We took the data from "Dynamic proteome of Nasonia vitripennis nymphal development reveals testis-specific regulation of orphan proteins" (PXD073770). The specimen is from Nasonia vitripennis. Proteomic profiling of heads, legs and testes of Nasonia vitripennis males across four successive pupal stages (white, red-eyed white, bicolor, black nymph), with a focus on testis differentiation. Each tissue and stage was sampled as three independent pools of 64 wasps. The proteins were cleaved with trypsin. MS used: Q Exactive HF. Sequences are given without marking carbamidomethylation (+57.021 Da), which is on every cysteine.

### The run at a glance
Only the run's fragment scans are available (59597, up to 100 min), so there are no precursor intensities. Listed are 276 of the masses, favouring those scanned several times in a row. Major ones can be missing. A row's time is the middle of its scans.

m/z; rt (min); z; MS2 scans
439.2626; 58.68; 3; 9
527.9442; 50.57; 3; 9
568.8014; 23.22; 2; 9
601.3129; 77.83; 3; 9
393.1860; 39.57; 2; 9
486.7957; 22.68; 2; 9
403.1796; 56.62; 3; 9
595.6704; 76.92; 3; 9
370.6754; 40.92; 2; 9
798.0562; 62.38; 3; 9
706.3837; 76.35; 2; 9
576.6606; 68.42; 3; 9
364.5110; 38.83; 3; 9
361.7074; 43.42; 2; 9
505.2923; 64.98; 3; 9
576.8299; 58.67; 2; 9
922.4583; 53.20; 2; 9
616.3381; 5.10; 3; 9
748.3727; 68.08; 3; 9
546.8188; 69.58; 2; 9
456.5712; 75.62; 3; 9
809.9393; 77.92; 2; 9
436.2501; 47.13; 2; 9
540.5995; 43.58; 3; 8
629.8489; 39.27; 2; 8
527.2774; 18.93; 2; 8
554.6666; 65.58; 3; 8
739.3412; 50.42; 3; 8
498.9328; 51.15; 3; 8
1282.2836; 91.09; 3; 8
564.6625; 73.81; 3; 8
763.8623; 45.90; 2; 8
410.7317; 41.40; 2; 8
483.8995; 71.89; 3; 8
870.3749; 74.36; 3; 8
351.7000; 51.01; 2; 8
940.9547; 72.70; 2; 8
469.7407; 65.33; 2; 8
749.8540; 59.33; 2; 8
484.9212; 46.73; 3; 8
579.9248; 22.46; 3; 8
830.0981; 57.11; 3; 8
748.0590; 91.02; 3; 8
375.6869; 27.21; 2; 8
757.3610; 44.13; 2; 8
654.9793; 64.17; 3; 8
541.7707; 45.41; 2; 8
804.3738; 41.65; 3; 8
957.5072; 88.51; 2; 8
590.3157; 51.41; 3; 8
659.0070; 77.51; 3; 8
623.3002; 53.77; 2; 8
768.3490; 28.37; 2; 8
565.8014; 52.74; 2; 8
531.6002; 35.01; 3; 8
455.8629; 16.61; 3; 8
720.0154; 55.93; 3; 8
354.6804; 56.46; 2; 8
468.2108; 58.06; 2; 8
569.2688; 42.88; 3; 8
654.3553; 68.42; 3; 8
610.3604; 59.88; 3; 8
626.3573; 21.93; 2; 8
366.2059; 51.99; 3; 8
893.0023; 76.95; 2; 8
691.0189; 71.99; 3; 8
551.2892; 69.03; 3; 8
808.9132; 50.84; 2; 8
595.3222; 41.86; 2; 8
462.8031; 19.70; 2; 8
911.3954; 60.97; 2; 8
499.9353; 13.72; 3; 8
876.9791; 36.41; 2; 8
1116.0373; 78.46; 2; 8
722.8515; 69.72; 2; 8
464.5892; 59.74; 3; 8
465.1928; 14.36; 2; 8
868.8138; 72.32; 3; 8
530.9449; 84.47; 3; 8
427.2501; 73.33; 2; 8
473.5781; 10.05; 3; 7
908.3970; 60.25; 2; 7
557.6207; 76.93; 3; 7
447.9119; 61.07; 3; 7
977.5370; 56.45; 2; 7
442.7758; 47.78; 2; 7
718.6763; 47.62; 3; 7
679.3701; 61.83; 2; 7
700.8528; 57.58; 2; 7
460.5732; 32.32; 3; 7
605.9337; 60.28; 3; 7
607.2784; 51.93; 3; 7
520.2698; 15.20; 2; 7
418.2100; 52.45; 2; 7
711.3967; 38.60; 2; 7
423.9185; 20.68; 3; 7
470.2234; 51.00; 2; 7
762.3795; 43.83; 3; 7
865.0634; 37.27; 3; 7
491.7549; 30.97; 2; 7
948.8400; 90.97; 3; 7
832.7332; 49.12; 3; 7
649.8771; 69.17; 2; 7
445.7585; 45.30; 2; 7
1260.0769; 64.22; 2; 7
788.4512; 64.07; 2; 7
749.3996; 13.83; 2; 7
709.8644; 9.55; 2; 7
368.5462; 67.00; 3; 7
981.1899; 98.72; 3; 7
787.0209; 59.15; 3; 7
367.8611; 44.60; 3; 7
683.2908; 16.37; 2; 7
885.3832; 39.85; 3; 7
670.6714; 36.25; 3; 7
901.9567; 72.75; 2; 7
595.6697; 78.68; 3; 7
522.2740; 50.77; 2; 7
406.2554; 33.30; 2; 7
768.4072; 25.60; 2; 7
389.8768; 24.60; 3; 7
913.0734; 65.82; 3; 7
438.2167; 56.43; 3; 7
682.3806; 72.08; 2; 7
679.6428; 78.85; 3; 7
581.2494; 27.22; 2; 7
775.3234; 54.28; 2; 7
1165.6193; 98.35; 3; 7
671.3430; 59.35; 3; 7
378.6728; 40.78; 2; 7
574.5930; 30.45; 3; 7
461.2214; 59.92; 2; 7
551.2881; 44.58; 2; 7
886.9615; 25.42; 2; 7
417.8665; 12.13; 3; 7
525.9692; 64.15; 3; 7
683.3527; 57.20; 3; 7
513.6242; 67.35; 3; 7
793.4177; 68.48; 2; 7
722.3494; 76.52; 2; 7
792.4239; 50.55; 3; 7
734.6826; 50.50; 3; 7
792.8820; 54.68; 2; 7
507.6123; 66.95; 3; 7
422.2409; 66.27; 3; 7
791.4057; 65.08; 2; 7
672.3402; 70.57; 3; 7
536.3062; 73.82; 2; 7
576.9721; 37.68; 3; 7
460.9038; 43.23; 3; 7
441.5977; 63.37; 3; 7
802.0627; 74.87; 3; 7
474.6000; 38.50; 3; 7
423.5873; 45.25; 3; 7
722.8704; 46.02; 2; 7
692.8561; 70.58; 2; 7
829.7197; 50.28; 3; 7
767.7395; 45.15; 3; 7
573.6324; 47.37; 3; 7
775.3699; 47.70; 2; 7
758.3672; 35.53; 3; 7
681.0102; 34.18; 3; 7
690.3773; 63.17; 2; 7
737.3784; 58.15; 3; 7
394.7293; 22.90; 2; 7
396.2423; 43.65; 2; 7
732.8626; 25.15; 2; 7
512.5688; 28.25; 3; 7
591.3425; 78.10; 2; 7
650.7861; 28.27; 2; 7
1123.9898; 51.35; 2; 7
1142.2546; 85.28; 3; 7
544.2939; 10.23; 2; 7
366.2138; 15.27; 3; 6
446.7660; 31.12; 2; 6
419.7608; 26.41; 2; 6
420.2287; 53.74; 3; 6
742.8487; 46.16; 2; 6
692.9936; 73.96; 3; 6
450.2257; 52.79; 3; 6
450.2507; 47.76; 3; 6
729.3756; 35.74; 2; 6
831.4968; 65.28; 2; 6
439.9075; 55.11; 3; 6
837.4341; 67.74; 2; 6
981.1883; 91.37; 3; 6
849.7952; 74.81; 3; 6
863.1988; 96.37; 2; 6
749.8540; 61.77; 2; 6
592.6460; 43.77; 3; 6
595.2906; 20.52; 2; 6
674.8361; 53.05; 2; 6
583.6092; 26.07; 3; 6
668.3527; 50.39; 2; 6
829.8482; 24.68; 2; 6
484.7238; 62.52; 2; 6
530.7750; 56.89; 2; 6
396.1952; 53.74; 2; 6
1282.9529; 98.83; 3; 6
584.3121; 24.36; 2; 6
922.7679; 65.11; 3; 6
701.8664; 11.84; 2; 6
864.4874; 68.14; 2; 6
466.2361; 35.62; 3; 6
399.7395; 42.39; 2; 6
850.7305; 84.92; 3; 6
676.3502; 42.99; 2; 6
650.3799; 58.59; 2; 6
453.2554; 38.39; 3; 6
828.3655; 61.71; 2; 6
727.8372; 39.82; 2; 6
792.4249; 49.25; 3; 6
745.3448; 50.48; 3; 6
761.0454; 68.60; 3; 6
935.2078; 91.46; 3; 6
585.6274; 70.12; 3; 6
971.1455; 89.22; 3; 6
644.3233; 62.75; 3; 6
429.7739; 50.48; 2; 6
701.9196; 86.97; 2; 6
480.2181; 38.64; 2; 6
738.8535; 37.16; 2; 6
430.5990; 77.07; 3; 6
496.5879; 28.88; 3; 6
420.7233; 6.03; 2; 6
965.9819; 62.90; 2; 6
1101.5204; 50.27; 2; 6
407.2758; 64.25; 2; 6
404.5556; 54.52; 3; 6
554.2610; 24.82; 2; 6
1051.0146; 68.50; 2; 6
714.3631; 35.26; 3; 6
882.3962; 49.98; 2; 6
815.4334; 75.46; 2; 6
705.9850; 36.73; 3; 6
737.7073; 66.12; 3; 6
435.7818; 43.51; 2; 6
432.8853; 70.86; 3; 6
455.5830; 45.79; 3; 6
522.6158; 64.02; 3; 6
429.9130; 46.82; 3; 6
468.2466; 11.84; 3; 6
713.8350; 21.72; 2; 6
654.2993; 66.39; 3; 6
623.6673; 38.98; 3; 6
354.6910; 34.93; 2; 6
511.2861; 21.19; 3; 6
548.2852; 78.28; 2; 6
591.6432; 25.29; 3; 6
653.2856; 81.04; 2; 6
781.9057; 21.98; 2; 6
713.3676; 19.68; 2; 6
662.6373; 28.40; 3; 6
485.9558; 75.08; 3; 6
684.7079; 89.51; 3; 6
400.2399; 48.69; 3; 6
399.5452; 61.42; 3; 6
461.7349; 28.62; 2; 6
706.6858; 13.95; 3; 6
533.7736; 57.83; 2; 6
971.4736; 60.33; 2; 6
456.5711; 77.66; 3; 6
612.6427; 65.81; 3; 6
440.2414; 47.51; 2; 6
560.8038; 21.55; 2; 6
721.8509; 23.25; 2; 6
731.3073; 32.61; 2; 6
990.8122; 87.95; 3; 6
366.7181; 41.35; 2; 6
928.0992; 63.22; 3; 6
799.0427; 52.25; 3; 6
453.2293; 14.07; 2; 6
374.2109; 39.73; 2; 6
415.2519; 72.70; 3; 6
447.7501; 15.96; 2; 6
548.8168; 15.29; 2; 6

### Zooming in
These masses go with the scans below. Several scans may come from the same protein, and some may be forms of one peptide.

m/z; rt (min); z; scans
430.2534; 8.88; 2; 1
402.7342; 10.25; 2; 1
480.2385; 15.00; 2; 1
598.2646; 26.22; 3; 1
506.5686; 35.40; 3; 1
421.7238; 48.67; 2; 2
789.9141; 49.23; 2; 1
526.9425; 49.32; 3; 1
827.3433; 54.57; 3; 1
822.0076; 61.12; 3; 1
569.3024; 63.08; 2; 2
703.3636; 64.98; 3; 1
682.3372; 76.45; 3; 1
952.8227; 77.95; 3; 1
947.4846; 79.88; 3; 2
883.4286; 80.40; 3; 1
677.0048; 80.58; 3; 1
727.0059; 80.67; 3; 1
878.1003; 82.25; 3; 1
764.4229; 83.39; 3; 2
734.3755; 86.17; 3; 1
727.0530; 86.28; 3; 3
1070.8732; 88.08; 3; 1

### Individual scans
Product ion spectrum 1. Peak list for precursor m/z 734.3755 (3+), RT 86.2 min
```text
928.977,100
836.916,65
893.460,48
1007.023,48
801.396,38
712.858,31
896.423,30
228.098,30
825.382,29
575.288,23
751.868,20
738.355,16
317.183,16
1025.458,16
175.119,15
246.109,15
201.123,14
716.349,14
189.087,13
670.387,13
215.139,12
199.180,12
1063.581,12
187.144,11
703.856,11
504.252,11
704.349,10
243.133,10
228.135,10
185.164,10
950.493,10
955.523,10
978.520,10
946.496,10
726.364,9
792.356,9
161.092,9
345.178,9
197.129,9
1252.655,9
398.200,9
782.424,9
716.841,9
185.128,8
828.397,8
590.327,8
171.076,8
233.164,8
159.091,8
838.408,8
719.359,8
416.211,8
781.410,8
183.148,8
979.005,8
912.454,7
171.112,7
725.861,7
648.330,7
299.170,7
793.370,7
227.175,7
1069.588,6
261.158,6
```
Peak labels: none
Possible peptides: no confident match

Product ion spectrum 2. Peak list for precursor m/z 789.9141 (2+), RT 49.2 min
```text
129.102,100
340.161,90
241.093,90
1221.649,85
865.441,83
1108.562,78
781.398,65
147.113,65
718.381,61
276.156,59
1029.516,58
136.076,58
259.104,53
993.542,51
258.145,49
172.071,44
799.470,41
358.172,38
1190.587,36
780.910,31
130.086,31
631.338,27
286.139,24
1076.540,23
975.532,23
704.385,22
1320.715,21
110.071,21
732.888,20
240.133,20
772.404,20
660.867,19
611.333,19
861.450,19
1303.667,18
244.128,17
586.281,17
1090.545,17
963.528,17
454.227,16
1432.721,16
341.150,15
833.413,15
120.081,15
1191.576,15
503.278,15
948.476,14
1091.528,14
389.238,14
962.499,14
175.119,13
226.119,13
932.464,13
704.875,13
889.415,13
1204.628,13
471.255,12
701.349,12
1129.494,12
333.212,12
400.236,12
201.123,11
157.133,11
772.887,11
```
Peak labels:
* 147.113 = y1
* 276.156 = y2
* 389.238 = y3
* 503.278 = y4
* 631.338 = y6
* 718.381 = y7
* 865.441 = y8
* 993.542 = y9
* 1108.562 = y10
* 1221.649 = y11
* 611.333 = y11 2+
* 1320.715 = y12
* 660.867 = y12 2+
* 704.385 = y13 2+
* 732.888 = y14 2+
* 172.071 = b2
* 259.104 = b3
* 358.172 = b4
* 471.255 = b5
* 586.281 = b6
* 861.450 = b8
* 948.476 = b9
* 1076.540 = b11
* 1190.587 = b12
* 1303.667 = b13
* 1432.721 = b14
* 129.102 = y1-H2O
* 130.086 = y1-NH3
* 258.145 = y2-H2O
* 701.349 = y7-NH3
* 975.532 = y9-H2O
* 1090.545 = y10-H2O
* 1091.528 = y10-NH3
* 1204.628 = y11-NH3
* 241.093 = b3-H2O
* 340.161 = b4-H2O
* 341.150 = b4-NH3
* 454.227 = b5-NH3
* 780.910 = p-H2O 2+
* 781.398 = p-NH3 2+
* 244.128 = internal-DK
* 120.081 = Imm-F
Possible peptides:
* NGSVLDKFSGANIEK | 90%
Source protein: Thioredoxin (A0A7M7T7S9)

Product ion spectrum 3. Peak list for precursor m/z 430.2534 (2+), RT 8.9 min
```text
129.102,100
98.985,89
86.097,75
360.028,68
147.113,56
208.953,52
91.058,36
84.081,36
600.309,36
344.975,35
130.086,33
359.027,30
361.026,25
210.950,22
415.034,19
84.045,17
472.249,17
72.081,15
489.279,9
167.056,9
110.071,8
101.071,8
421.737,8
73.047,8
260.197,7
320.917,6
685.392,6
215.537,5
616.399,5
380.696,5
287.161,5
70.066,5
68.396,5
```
Peak labels:
* 147.113 = y1
* 260.197 = y2
* 472.249 = b4
* 600.309 = b5
* 129.102 = y1-H2O
* 130.086 = y1-NH3
* 685.392 = y6-H2O
* 421.737 = p-NH3 2+
* 72.081 = Imm-V
* 84.045 = Imm-E-H2O
* 84.081 = Imm-K-NH3
* 86.097 = Imm-L/I
* 101.071 = Imm-Q
Possible peptides:
* RVSEQIK | 50%
* other | 50%

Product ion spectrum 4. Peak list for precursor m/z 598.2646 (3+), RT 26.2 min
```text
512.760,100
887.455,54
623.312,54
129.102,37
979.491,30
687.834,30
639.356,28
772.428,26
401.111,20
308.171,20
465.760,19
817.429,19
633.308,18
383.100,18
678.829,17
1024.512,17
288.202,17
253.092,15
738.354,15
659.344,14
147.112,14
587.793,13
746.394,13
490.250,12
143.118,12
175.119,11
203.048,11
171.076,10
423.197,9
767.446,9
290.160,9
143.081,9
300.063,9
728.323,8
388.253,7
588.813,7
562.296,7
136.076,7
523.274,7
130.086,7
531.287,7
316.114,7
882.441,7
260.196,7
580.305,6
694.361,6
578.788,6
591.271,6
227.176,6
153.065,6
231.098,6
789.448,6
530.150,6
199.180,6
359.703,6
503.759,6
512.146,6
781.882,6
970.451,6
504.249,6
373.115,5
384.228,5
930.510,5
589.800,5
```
Peak labels: none
Possible peptides: unknown

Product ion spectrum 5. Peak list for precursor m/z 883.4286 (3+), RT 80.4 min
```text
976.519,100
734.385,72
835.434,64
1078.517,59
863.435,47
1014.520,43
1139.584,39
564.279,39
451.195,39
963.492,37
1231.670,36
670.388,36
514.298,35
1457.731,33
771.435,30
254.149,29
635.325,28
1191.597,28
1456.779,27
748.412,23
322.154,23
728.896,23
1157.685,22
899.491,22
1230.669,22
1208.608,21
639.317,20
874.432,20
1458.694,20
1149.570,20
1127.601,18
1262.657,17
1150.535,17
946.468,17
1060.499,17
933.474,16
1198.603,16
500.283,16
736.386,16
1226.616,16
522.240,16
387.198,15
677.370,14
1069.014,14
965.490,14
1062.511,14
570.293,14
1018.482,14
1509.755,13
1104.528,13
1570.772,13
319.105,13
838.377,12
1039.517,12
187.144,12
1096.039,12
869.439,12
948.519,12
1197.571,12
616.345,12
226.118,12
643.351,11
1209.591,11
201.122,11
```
Peak labels:
* 322.154 = y2
* 451.195 = y3
* 564.279 = y4
* 677.370 = y5
* 734.385 = y6
* 835.434 = y7
* 963.492 = y8
* 1078.517 = y9
* 1191.597 = y10
* 522.240 = b6
* 635.325 = b7
* 748.412 = b8
* 863.435 = b9
* 976.519 = b10
* 1139.584 = b11
* 570.293 = b11 2+
* 1226.616 = b12
* 1570.772 = b15
* 387.198 = y3-CH4SO
* 500.283 = y4-CH4SO
* 670.388 = y6-CH4SO
* 771.435 = y7-CH4SO
* 899.491 = y8-CH4SO
* 946.468 = y8-NH3
* 1014.520 = y9-CH4SO
* 1060.499 = y9-H2O
* 1127.601 = y10-CH4SO
* 1208.608 = b12-H2O
* 1209.591 = b12-NH3
* 948.519 = a10
* 319.105 = internal-SCA
Possible peptides:
* AAANGHIIDIYSCALDQTGLLEM[+15.9949]R | 99%
Source protein: Protein transport protein SEC23 (100114786, A0A7M7GDQ9)

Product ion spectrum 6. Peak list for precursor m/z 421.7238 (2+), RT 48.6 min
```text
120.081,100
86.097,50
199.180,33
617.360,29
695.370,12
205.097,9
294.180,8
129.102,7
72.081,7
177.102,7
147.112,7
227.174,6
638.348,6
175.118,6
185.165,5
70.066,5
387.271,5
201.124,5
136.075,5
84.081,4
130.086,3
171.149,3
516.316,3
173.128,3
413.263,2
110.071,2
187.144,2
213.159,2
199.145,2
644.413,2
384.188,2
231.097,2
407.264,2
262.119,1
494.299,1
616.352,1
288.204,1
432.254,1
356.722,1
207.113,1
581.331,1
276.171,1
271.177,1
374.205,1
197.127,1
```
Peak labels:
* 147.112 = y1
* 294.180 = y2
* 407.264 = y3
* 494.299 = y4
* 581.331 = y5
* 695.370 = y6
* 262.119 = b2
* 129.102 = y1-H2O
* 130.086 = y1-NH3
* 276.171 = y2-H2O
* 173.128 = internal-SL-CO
* 201.124 = internal-SL
* 84.081 = Imm-K-NH3
* 86.097 = Imm-L/I
* 120.081 = Imm-F
Possible peptides:
* FNSSLFK | 95%
Source protein: Protein transport protein SEC23 (100114786, A0A7M7GDQ9)

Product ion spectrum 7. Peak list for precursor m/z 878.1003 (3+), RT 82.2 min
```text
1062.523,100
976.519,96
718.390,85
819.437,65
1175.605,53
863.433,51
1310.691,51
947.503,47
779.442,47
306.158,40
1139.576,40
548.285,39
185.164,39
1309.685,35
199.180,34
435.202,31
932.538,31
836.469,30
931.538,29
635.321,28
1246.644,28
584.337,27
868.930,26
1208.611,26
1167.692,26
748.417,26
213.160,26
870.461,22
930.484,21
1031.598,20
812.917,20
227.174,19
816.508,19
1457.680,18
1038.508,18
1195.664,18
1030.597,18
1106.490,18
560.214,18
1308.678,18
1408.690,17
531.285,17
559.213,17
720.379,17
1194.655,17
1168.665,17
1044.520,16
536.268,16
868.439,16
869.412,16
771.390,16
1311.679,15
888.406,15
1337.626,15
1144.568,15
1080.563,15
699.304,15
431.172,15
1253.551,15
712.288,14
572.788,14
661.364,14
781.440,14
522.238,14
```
Against scan 5, the neutral mass is about 15.98 Da lighter. The peaks in common include that scan's b6, b7, b9, b10 and b11. Moved by the same mass: scan 5's y3 to 435.202, y4 to 548.285, y6 to 718.390, y7 to 819.437, y8 to 947.503.
Peak labels:
* 306.158 = y2
* 435.202 = y3
* 548.285 = y4
* 661.364 = y5
* 718.390 = y6
* 819.437 = y7
* 947.503 = y8
* 1062.523 = y9
* 1175.605 = y10
* 1246.644 = y11
* 522.238 = b6
* 635.321 = b7
* 863.433 = b9
* 976.519 = b10
* 1139.576 = b11
* 1457.680 = b14
* 1044.520 = y9-H2O
* 1208.611 = b12-H2O
* 199.180 = internal-II-CO
* 227.174 = internal-II
Possible peptides:
* AAANGHIIDIYSCALDQTGLLEMR | 99%
Source protein: Protein transport protein SEC23 (100114786, A0A7M7GDQ9)

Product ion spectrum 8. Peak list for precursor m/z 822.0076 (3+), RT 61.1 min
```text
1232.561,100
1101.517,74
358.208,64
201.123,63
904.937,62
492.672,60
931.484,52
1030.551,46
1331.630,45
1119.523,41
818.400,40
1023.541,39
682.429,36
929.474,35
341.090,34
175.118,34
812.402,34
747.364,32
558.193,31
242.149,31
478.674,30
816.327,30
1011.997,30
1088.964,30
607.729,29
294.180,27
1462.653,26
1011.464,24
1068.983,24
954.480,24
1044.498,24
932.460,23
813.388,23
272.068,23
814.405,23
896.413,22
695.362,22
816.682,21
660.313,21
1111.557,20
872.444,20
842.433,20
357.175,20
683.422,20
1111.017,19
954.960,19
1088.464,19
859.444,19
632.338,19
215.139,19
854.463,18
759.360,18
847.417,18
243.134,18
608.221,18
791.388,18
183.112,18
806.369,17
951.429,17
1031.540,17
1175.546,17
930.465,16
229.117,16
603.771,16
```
Peak labels:
* 294.180 = y2
* 695.362 = y6
* 842.433 = y7
* 929.474 = y8
* 1044.498 = y9
* 1101.517 = y10
* 1232.561 = y11
* 1331.630 = y12
* 1462.653 = y13
* 951.429 = y18 2+
* 1088.464 = y20 2+
* 272.068 = b2-NH3
* 492.672 = b9-H2O 2+
* 558.193 = b10-H2O 2+
* 607.729 = b11-H2O 2+
* 608.221 = b11-NH3 2+
* 816.327 = p-NH3 3+
* 1088.964 = y20 2+ isotope
Possible peptides:
* QCCNSTGGHMVMGDSFNSSLFK | 99%
Source protein: Protein transport protein SEC23 (100114786, A0A7M7GDQ9)
Probable co-eluting peptide: STVAM[+15.9949]KNDPYTLVVIADTQGQAK [z=3] - y6 632.338, y7 747.364, y8 818.400, y9 931.484, y10 1030.551

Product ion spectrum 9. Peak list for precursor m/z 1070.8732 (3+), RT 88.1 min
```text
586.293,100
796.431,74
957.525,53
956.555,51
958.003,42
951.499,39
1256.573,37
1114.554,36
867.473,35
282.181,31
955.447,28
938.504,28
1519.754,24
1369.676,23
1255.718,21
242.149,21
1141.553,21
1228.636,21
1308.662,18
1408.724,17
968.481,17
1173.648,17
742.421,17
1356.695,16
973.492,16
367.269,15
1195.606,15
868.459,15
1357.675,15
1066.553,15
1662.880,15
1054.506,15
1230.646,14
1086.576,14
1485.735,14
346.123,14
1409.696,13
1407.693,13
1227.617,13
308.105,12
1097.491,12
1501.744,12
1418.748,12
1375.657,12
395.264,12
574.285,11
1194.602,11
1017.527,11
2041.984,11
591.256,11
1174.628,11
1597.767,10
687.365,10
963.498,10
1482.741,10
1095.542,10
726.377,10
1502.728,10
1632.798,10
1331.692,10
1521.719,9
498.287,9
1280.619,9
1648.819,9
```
Peak labels:
* 586.293 = y5
* 796.431 = y7
* 867.473 = y8
* 938.504 = y9
* 1066.553 = y10
* 1308.662 = y12
* 308.105 = b2
* 1280.619 = b12
* 591.256 = b5-H2O
* 282.181 = internal-API
Possible peptides:
* FCSLTPSTTTALFFEVVNQQAAPIPQEGR as its M+1 isotope | 85%
* other | 15%
Source protein: Protein transport protein SEC23 (100114786, A0A7M7GDQ9)

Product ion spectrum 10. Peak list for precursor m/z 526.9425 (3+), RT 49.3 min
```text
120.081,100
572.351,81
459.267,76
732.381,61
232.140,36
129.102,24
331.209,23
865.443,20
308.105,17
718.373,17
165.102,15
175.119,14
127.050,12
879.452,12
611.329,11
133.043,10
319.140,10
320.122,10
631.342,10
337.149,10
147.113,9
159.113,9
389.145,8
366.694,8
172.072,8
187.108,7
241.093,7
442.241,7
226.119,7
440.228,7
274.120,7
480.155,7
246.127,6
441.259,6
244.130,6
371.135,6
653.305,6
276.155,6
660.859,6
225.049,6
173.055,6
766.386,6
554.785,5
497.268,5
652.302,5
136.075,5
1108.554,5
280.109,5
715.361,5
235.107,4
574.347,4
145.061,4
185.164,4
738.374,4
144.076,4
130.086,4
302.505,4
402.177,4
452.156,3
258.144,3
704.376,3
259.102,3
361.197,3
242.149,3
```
The same neutral mass as scan 2, in a different charge state and at about the same time. Shared peaks include scan 2's y2, y6, y7, y8, y10, y11 2+, y12 2+ and y13 2+.
Peak labels:
* 147.113 = y1
* 276.155 = y2
* 631.342 = y6
* 718.373 = y7
* 865.443 = y8
* 497.268 = y9 2+
* 1108.554 = y10
* 554.785 = y10 2+
* 611.329 = y11 2+
* 660.859 = y12 2+
* 704.376 = y13 2+
* 172.072 = b2
* 259.102 = b3
* 129.102 = y1-H2O
* 130.086 = y1-NH3
* 258.144 = y2-H2O
* 241.093 = b3-H2O
* 144.076 = a2
* 226.119 = internal-GSV-H2O
* 244.130 = internal-GSV
* 120.081 = Imm-F
Possible peptides:
* NGSVLDKFSGANIEK | 99%
Source protein: Thioredoxin (A0A7M7T7S9)
Probable co-eluting peptide: GDFCIQVGR [z=2] - b2 173.055, y1 175.119, y2 232.140, b3 320.122, y3 331.209, y4 459.267, b4 480.155, y5 572.351, y6 732.381, y7 879.452

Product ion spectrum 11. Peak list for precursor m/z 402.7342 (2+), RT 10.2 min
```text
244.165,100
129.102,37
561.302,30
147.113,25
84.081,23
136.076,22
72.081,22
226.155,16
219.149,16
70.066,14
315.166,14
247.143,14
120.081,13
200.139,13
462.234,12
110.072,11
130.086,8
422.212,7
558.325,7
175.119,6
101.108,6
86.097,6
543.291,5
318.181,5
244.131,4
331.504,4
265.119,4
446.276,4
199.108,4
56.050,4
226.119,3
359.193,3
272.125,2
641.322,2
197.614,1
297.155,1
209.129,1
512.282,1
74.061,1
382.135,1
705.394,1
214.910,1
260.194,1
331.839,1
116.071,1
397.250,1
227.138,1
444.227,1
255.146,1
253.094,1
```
Peak labels:
* 147.113 = y1
* 244.165 = y2
* 359.193 = y3
* 558.325 = y5
* 705.394 = y6
* 247.143 = b2
* 318.181 = b3
* 446.276 = b4
* 561.302 = b5
* 129.102 = y1-H2O
* 130.086 = y1-NH3
* 226.155 = y2-H2O
* 227.138 = y2-NH3
* 543.291 = b5-H2O
* 641.322 = b6-NH3
* 219.149 = a2
* 200.139 = internal-AK
* 315.166 = internal-AKD
* 462.234 = internal-FAKD
* 70.066 = Imm-P
* 72.081 = Imm-V
* 84.081 = Imm-K-NH3
* 101.108 = Imm-K
* 120.081 = Imm-F
Possible peptides:
* VFAKDPK | 99%
Source protein: Protein transport protein SEC23 (100114786, A0A7M7GDQ9)

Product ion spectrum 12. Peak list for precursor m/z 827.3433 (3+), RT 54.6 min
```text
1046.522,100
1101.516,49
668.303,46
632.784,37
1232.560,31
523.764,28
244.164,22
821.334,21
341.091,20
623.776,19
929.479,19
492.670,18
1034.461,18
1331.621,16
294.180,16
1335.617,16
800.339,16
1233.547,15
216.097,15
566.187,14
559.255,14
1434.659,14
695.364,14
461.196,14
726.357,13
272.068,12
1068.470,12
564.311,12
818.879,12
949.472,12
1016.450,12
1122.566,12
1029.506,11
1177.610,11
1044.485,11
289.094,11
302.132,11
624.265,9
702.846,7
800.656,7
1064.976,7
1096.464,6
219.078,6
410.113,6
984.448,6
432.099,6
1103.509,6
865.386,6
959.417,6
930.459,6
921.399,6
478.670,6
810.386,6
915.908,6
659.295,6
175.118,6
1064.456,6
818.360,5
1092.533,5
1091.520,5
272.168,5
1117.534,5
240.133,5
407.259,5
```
Compared with scan 8, the neutral mass is about 16.01 Da heavier. Shared peaks include that scan's y2, y6, y8, y9, y10, y11 and y12. Moved by the same mass, divided by the ion's charge: scan 8's y18 2+ to 959.417, y20 2+ to 1096.464.
Peak labels:
* 294.180 = y2
* 407.259 = y3
* 695.364 = y6
* 929.479 = y8
* 1044.485 = y9
* 1101.516 = y10
* 1232.560 = y11
* 1331.621 = y12
* 865.386 = y16 2+
* 915.908 = y17 2+
* 959.417 = y18 2+
* 1016.450 = y19 2+
* 1096.464 = y20 2+
* 289.094 = b2
* 564.311 = y5-NH3
* 984.448 = y19-CH4SO 2+
* 1064.456 = y20-CH4SO 2+
* 272.068 = b2-NH3
* 432.099 = b3-NH3
* 492.670 = b9-H2O 2+
* 566.187 = b10-H2O 2+
* 821.334 = p-H2O 3+
* 216.097 = internal-TGG
Possible peptides:
* QCCNSTGGHM[+15.9949]VMGDSFNSSLFK | 99%
Source protein: Protein transport protein SEC23 (100114786, A0A7M7GDQ9)

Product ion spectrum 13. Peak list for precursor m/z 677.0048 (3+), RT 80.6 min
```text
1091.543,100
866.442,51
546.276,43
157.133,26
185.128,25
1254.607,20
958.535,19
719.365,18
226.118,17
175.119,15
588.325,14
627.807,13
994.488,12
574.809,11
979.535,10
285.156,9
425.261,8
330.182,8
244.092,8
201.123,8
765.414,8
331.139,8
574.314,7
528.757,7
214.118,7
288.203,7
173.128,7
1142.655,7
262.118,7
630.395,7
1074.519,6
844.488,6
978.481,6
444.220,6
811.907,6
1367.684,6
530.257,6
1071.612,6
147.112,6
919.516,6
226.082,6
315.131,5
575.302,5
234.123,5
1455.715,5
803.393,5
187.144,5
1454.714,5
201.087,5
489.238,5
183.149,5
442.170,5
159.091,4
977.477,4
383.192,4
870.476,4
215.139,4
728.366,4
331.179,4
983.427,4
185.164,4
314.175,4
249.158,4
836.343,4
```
Peak labels:
* 175.119 = y1
* 288.203 = y2
* 425.261 = y3
* 588.325 = y4
* 719.365 = y5
* 994.488 = y7
* 1091.543 = y8
* 546.276 = y8 2+
* 1254.607 = y9
* 627.807 = y9 2+
* 1367.684 = y10
* 1454.714 = y11
* 185.128 = b2
* 314.175 = b3
* 489.238 = y7-NH3 2+
* 1074.519 = y8-NH3
* 157.133 = a2
* 173.128 = internal-SL-CO
* 201.087 = internal-AE
* 201.123 = internal-SL
* 226.082 = internal-EN-H2O
* 226.118 = internal-PQ
* 234.123 = internal-NF-CO
* 244.092 = internal-EN
* 262.118 = internal-NF
* 315.131 = internal-AEN
* 1455.715 = y11 isotope
Possible peptides:
* LAENFSLYPQFMYHLR | 99%
Source protein: Protein transport protein SEC23 (100114786, A0A7M7GDQ9)

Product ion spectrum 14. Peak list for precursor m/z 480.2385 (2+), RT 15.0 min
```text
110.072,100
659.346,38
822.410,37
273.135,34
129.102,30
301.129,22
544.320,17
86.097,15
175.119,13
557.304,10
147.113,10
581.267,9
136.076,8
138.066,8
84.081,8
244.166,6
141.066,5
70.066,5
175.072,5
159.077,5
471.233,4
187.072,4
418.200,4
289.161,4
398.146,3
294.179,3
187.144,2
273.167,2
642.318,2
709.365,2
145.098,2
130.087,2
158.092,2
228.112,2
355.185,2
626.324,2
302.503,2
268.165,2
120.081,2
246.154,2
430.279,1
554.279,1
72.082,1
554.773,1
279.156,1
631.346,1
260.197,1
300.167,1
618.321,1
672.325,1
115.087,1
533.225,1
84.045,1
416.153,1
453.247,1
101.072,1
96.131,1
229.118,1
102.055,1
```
Peak labels:
* 175.119 = y1
* 246.154 = y2
* 430.279 = y4
* 544.320 = y5
* 659.346 = y6
* 822.410 = y7
* 301.129 = b2
* 416.153 = b3
* 158.092 = y1-NH3
* 300.167 = y3-NH3
* 642.318 = y6-NH3
* 398.146 = b3-H2O
* 273.135 = a2
* 471.233 = p-H2O 2+
* 86.097 = Imm-L/I
* 110.072 = Imm-H
* 136.076 = Imm-Y
Possible peptides:
* HYDNLAAR | 99%
Source protein: Protein transport protein SEC23 (100114786, A0A7M7GDQ9)

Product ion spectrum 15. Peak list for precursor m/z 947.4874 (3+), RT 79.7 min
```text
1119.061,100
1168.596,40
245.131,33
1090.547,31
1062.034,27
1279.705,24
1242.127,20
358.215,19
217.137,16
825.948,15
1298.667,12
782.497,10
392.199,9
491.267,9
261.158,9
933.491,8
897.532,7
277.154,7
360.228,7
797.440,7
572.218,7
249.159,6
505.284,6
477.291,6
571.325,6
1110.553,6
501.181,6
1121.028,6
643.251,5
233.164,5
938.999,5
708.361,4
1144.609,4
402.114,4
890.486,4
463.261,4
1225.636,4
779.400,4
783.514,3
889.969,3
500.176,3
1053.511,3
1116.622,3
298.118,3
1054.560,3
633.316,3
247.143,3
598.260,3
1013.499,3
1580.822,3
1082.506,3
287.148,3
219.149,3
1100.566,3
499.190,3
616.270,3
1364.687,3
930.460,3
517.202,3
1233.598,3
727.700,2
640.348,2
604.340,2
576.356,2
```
Peak labels:
* 782.497 = y6
* 897.532 = y7
* 797.440 = y14 2+
* 825.948 = y15 2+
* 889.969 = y16 2+
* 933.491 = y17 2+
* 1013.499 = y18 2+
* 1062.034 = y19 2+
* 1090.547 = y20 2+
* 1119.061 = y21 2+
* 1168.596 = y22 2+
* 1242.127 = y23 2+
* 1298.667 = y24 2+
* 245.131 = b2
* 358.215 = b3
* 505.284 = b4
* 1053.511 = y19-NH3 2+
* 1110.553 = y21-NH3 2+
* 1233.598 = y23-NH3 2+
* 217.137 = a2
* 477.291 = a4
* 219.149 = internal-FV-CO
* 233.164 = internal-LF-CO
* 247.143 = internal-FV
* 261.158 = internal-LF
* 360.228 = internal-LFV
* 392.199 = internal-MLF
* 491.267 = internal-MLFV
Possible peptides:
* IMLFVGGPCSQGPGQVVTDDLRQPIR | 99%
Source protein: Protein transport protein SEC23 (100114786, A0A7M7GDQ9)

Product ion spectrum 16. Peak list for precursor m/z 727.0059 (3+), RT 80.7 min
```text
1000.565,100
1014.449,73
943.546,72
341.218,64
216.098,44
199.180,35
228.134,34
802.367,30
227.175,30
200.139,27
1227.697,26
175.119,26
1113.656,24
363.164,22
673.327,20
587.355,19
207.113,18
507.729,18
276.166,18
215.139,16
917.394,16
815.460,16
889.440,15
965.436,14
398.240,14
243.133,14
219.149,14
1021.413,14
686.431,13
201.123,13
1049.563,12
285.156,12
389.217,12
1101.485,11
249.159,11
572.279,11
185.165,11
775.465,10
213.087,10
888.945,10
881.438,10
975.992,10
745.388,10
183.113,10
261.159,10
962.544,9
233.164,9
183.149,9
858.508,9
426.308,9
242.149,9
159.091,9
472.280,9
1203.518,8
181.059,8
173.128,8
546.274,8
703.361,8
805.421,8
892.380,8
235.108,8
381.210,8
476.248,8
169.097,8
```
Peak labels:
* 175.119 = y1
* 572.279 = y4
* 673.327 = y5
* 802.367 = y6
* 917.394 = y7
* 1014.449 = y8
* 507.729 = y8 2+
* 1101.485 = y9
* 216.098 = b2
* 363.164 = b3
* 476.248 = b4
* 341.218 = internal-LQV
* 389.217 = internal-QFL
Possible peptides:
* SQFLQVFNNSPDETSFYR | 99%
Source protein: Protein transport protein SEC23 (100114786, A0A7M7GDQ9)

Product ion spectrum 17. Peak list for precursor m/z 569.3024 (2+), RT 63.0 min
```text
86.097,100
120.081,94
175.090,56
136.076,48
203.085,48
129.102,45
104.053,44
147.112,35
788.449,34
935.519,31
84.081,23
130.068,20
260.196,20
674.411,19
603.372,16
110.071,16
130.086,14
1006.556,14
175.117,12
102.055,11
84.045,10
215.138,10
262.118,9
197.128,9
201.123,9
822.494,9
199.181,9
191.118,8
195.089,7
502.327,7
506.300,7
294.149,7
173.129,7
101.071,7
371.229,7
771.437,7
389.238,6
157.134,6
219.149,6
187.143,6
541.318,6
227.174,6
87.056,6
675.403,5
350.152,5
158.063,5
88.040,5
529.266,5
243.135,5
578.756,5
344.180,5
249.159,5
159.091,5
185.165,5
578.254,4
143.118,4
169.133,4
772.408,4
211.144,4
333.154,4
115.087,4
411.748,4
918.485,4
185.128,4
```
Peak labels:
* 147.112 = y1
* 260.196 = y2
* 389.238 = y3
* 502.327 = y4
* 603.372 = y5
* 674.411 = y6
* 788.449 = y7
* 935.519 = y8
* 1006.556 = y9
* 203.085 = b2
* 350.152 = b3
* 129.102 = y1-H2O
* 130.086 = y1-NH3
* 371.229 = y3-H2O
* 918.485 = y8-NH3
* 175.090 = a2
* 187.143 = internal-TL-CO
* 197.128 = internal-TL-H2O
* 215.138 = internal-TL
* 243.135 = internal-LE
* 262.118 = internal-FN
* 333.154 = internal-AFN
* 344.180 = internal-TLE
* 84.045 = Imm-E-H2O
* 84.081 = Imm-K-NH3
* 86.097 = Imm-L/I
* 87.056 = Imm-N
* 102.055 = Imm-E
* 104.053 = Imm-M
* 120.081 = Imm-F
Possible peptides:
* MAFNATLEIK | 99%
Source protein: Protein transport protein SEC23 (100114786, A0A7M7GDQ9)

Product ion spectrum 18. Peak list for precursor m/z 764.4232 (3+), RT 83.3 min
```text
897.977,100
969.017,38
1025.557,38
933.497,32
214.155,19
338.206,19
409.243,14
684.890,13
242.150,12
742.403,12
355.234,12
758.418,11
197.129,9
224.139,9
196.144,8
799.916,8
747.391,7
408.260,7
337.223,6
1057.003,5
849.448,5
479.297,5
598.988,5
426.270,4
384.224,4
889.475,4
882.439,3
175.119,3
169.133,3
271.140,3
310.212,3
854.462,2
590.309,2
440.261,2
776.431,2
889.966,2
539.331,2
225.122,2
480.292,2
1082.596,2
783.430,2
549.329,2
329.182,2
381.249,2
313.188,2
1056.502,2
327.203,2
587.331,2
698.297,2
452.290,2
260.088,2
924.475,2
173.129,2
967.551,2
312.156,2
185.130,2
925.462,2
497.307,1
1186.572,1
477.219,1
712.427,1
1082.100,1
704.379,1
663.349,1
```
Peak labels:
* 175.119 = y1
* 440.261 = y4
* 587.331 = y5
* 549.329 = y10 2+
* 684.890 = y13 2+
* 742.403 = y14 2+
* 799.916 = y15 2+
* 849.448 = y16 2+
* 897.977 = y17 2+
* 933.497 = y18 2+
* 969.017 = y19 2+
* 1025.557 = y20 2+
* 1082.100 = y21 2+
* 242.150 = b2
* 355.234 = b3
* 426.270 = b4
* 497.307 = b5
* 783.430 = y7-NH3
* 854.462 = y8-NH3
* 967.551 = y9-NH3
* 224.139 = b2-H2O
* 225.122 = b2-NH3
* 337.223 = b3-H2O
* 338.206 = b3-NH3
* 408.260 = b4-H2O
* 409.243 = b4-NH3
* 479.297 = b5-H2O
* 214.155 = a2
* 758.418 = p-H2O 3+
* 169.133 = internal-PV-CO
* 185.130 = internal-LA
* 197.129 = internal-PV
* 312.156 = internal-PVD
* 1082.596 = y21 2+ isotope
Possible peptides:
* QLLAAPVDDAAEILAGRFPAPR | 99%
Source protein: Protein transport protein SEC23 (100114786, A0A7M7GDQ9)

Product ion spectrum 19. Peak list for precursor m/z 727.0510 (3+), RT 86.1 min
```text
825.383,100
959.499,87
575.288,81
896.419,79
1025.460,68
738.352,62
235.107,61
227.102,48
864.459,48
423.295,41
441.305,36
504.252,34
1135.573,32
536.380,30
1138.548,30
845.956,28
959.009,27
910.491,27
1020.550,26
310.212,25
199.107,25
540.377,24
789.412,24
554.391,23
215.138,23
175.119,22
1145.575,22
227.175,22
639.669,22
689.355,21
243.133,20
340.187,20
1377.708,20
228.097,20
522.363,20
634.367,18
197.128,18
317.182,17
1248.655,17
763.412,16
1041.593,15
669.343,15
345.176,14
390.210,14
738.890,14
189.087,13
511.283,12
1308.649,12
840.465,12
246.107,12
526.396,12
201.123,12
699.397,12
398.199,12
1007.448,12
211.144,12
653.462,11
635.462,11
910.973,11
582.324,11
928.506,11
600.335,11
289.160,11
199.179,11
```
Peak labels:
* 175.119 = y1
* 289.160 = y3
* 390.210 = y4
* 504.252 = y5
* 575.288 = y6
* 738.352 = y7
* 825.383 = y8
* 896.419 = y9
* 1025.460 = y10
* 1138.548 = y11
* 1308.649 = y13
* 189.087 = b2
* 246.107 = b3
* 345.176 = b4
* 600.335 = b7
* 699.397 = b8
* 928.506 = b11
* 1041.593 = b12
* 1007.448 = y10-H2O
* 959.009 = y20-NH3 2+
* 228.097 = b3-H2O
* 398.199 = b5-H2O
* 511.283 = b6-H2O
* 582.324 = b7-H2O
* 910.491 = b11-H2O
* 317.182 = a4
* 199.179 = internal-LL-CO
* 215.138 = internal-LE-CO
* 227.175 = internal-LL
* 235.107 = internal-YA
* 243.133 = internal-LE
Possible peptides:
* STGVALAVATGLLEASYANTGGR | 99%
Source protein: Protein transport protein SEC23 (100114786, A0A7M7GDQ9)

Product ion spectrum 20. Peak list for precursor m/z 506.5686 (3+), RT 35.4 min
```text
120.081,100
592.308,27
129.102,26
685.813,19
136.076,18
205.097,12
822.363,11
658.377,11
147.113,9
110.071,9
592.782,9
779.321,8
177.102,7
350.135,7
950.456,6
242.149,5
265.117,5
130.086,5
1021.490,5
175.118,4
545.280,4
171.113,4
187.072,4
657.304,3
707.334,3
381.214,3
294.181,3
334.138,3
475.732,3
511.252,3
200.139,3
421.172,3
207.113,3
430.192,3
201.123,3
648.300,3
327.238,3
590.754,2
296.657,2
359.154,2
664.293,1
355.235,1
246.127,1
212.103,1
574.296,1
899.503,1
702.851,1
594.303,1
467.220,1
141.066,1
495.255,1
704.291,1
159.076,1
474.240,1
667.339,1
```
Peak labels:
* 147.113 = y1
* 294.181 = y2
* 381.214 = y3
* 495.255 = y4
* 592.308 = y5
* 296.657 = y5 2+
* 707.334 = y6
* 822.363 = y7
* 950.456 = y8
* 475.732 = y8 2+
* 1021.490 = y9
* 511.252 = y9 2+
* 592.782 = y10 2+
* 657.304 = y11 2+
* 685.813 = y12 2+
* 205.097 = b2
* 334.138 = b3
* 129.102 = y1-H2O
* 130.086 = y1-NH3
* 574.296 = y5-H2O
* 467.220 = y8-NH3 2+
* 648.300 = y11-H2O 2+
* 177.102 = a2
* 159.076 = internal-GE-CO
* 187.072 = internal-GE
* 200.139 = internal-AK
* 212.103 = internal-PN
* 350.135 = internal-GEY
* 359.154 = internal-KDD
* 421.172 = internal-GEYA
* 430.192 = internal-AKDD
* 120.081 = Imm-F
* 136.076 = Imm-Y
Possible peptides:
* FGEYAKDDPNSFK | 99%
Source protein: Protein transport protein SEC23 (100114786, A0A7M7GDQ9)

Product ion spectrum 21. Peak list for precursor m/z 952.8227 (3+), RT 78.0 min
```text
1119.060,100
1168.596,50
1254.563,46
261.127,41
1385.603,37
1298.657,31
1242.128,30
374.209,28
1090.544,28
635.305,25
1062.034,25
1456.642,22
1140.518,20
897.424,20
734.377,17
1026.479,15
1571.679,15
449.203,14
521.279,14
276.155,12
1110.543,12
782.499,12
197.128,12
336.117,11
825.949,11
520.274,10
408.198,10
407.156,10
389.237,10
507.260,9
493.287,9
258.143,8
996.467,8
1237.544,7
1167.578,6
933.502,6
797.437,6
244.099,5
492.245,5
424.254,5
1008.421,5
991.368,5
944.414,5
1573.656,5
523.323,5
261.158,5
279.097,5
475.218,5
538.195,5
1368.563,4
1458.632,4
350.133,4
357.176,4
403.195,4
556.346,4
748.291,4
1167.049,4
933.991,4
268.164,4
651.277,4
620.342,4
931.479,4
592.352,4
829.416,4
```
Compared with scan 15, this peptide measures about 16.01 Da heavier. Recurring here: that scan's y15 2+, y17 2+, y19 2+, y20 2+, y21 2+, y22 2+, y23 2+ and y24 2+. Shifted by that mass: scan 15's b4 to 521.279.
Peak labels:
* 782.499 = y6
* 797.437 = y14 2+
* 825.949 = y15 2+
* 933.502 = y17 2+
* 1062.034 = y19 2+
* 1090.544 = y20 2+
* 1119.060 = y21 2+
* 1168.596 = y22 2+
* 1242.128 = y23 2+
* 1298.657 = y24 2+
* 261.127 = b2
* 374.209 = b3
* 521.279 = b4
* 620.342 = b5
* 1110.543 = y21-NH3 2+
* 197.128 = b2-CH4SO
* 556.346 = b5-CH4SO
* 493.287 = a4
* 592.352 = a5
* 261.158 = internal-LF
* 408.198 = internal-M[+15.9949]LF
* 507.260 = internal-M[+15.9949]LFV
Possible peptides:
* IM[+15.9949]LFVGGPCSQGPGQVVTDDLRQPIR | 90%
Source protein: Protein transport protein SEC23 (100114786, A0A7M7GDQ9)

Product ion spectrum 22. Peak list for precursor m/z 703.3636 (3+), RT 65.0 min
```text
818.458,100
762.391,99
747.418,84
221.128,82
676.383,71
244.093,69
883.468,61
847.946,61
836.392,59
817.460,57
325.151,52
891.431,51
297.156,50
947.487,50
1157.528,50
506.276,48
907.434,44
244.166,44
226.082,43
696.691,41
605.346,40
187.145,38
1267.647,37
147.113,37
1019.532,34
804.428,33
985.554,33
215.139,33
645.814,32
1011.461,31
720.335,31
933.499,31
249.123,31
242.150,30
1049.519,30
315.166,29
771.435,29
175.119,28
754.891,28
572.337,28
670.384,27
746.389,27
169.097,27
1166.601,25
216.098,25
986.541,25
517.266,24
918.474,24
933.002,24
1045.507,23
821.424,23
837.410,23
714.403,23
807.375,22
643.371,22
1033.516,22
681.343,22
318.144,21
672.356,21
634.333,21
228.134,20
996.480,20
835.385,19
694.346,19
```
Peak labels:
* 175.119 = y1
* 506.276 = y4
* 605.346 = y5
* 676.383 = y6
* 747.418 = y7
* 818.458 = y8
* 947.487 = y9
* 572.337 = b5
* 643.371 = b6
* 714.403 = b7
* 771.435 = b8
* 1033.516 = b10
* 517.266 = b10 2+
* 645.814 = b12 2+
* 681.343 = b13 2+
* 242.150 = internal-AAV
Possible peptides:
* ALHHIAAGFDQEAAAVLMSR | 99%
Source protein: Protein transport protein SEC23 (100114786, A0A7M7GDQ9)
Probable co-eluting peptide: ENVASVQITFKEPFGTQGR [z=3] - b2 244.093, y7 762.391, y8 891.431, y9 1019.532, y10 1166.601, y11 1267.647

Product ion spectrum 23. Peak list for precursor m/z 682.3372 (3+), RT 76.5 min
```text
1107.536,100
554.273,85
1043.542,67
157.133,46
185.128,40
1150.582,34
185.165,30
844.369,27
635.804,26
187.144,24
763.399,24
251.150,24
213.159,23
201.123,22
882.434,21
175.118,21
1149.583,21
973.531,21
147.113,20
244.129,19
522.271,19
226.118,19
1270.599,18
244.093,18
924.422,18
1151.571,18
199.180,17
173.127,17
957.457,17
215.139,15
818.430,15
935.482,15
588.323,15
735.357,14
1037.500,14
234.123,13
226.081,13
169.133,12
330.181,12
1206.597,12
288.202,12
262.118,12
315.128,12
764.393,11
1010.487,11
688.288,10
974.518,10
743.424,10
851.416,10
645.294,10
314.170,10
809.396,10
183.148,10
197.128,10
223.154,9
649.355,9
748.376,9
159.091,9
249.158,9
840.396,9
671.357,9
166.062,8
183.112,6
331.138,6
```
Against scan 13, this peptide measures about 16.00 Da heavier. Recurring here: that scan's b2, b3, y1, y2 and y4. Moved by the same mass, divided by the ion's charge: that scan's y5 to 735.357, y7 to 1010.487, y8 to 1107.536, y8 2+ to 554.273, y9 to 1270.599.
Peak labels:
* 175.118 = y1
* 288.202 = y2
* 588.323 = y4
* 735.357 = y5
* 882.434 = y6
* 1010.487 = y7
* 1107.536 = y8
* 554.273 = y8 2+
* 1270.599 = y9
* 635.804 = y9 2+
* 809.396 = y12 2+
* 185.128 = b2
* 314.170 = b3
* 671.357 = y5-CH4SO
* 818.430 = y6-CH4SO
* 1043.542 = y8-CH4SO
* 522.271 = y8-CH4SO 2+
* 1206.597 = y9-CH4SO
* 957.457 = y15-H2O 2+
* 157.133 = a2
* 315.128 = internal-AEN
Possible peptides:
* LAENFSLYPQFM[+15.9949]YHLR | 99%
Source protein: Protein transport protein SEC23 (100114786, A0A7M7GDQ9)

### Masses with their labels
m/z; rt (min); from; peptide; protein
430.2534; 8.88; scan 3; RVSEQIK (uncertain); -
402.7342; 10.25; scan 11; VFAKDPK; Protein transport protein SEC23 (A0A7M7GDQ9)
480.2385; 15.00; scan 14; HYDNLAAR; Protein transport protein SEC23 (A0A7M7GDQ9)
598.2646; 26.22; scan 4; not assigned; -
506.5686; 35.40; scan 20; FGEYAKDDPNSFK; Protein transport protein SEC23 (A0A7M7GDQ9)
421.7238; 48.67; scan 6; FNSSLFK; Protein transport protein SEC23 (A0A7M7GDQ9)
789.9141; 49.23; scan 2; NGSVLDKFSGANIEK; Thioredoxin (A0A7M7T7S9)
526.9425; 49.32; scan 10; NGSVLDKFSGANIEK; Thioredoxin (A0A7M7T7S9)
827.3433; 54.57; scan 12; QCCNSTGGHM[+15.9949]VMGDSFNSSLFK; Protein transport protein SEC23 (A0A7M7GDQ9)
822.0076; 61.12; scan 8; QCCNSTGGHMVMGDSFNSSLFK; Protein transport protein SEC23 (A0A7M7GDQ9)
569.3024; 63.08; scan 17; MAFNATLEIK; Protein transport protein SEC23 (A0A7M7GDQ9)
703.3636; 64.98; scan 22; ALHHIAAGFDQEAAAVLMSR; Protein transport protein SEC23 (A0A7M7GDQ9)
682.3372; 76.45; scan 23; LAENFSLYPQFM[+15.9949]YHLR; Protein transport protein SEC23 (A0A7M7GDQ9)
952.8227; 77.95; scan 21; IM[+15.9949]LFVGGPCSQGPGQVVTDDLRQPIR; Protein transport protein SEC23 (A0A7M7GDQ9)
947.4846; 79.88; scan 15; IMLFVGGPCSQGPGQVVTDDLRQPIR; Protein transport protein SEC23 (A0A7M7GDQ9)
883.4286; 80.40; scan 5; AAANGHIIDIYSCALDQTGLLEM[+15.9949]R; Protein transport protein SEC23 (A0A7M7GDQ9)
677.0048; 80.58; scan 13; LAENFSLYPQFMYHLR; Protein transport protein SEC23 (A0A7M7GDQ9)
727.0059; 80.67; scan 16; SQFLQVFNNSPDETSFYR; Protein transport protein SEC23 (A0A7M7GDQ9)
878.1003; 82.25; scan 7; AAANGHIIDIYSCALDQTGLLEMR; Protein transport protein SEC23 (A0A7M7GDQ9)
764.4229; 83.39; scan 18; QLLAAPVDDAAEILAGRFPAPR; Protein transport protein SEC23 (A0A7M7GDQ9)
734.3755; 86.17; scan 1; not assigned; -
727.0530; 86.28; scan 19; STGVALAVATGLLEASYANTGGR; Protein transport protein SEC23 (A0A7M7GDQ9)
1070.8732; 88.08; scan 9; FCSLTPSTTTALFFEVVNQQAAPIPQEGR as its M+1 isotope; Protein transport protein SEC23 (A0A7M7GDQ9)

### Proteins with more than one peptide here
- Scans 5, 6, 7, 8, 9, 11, 12, 13, 14, 15, 16, 17, 18, 19, 20, 21, 22 and 23: 14 peptides of Protein transport protein SEC23 (100114786, A0A7M7GDQ9). These scans cover residues 265-313, 332-385, 391-397, 402-411, 450-478, 510-529, 558-586, 588-605 and 684-705 of its 773 residues.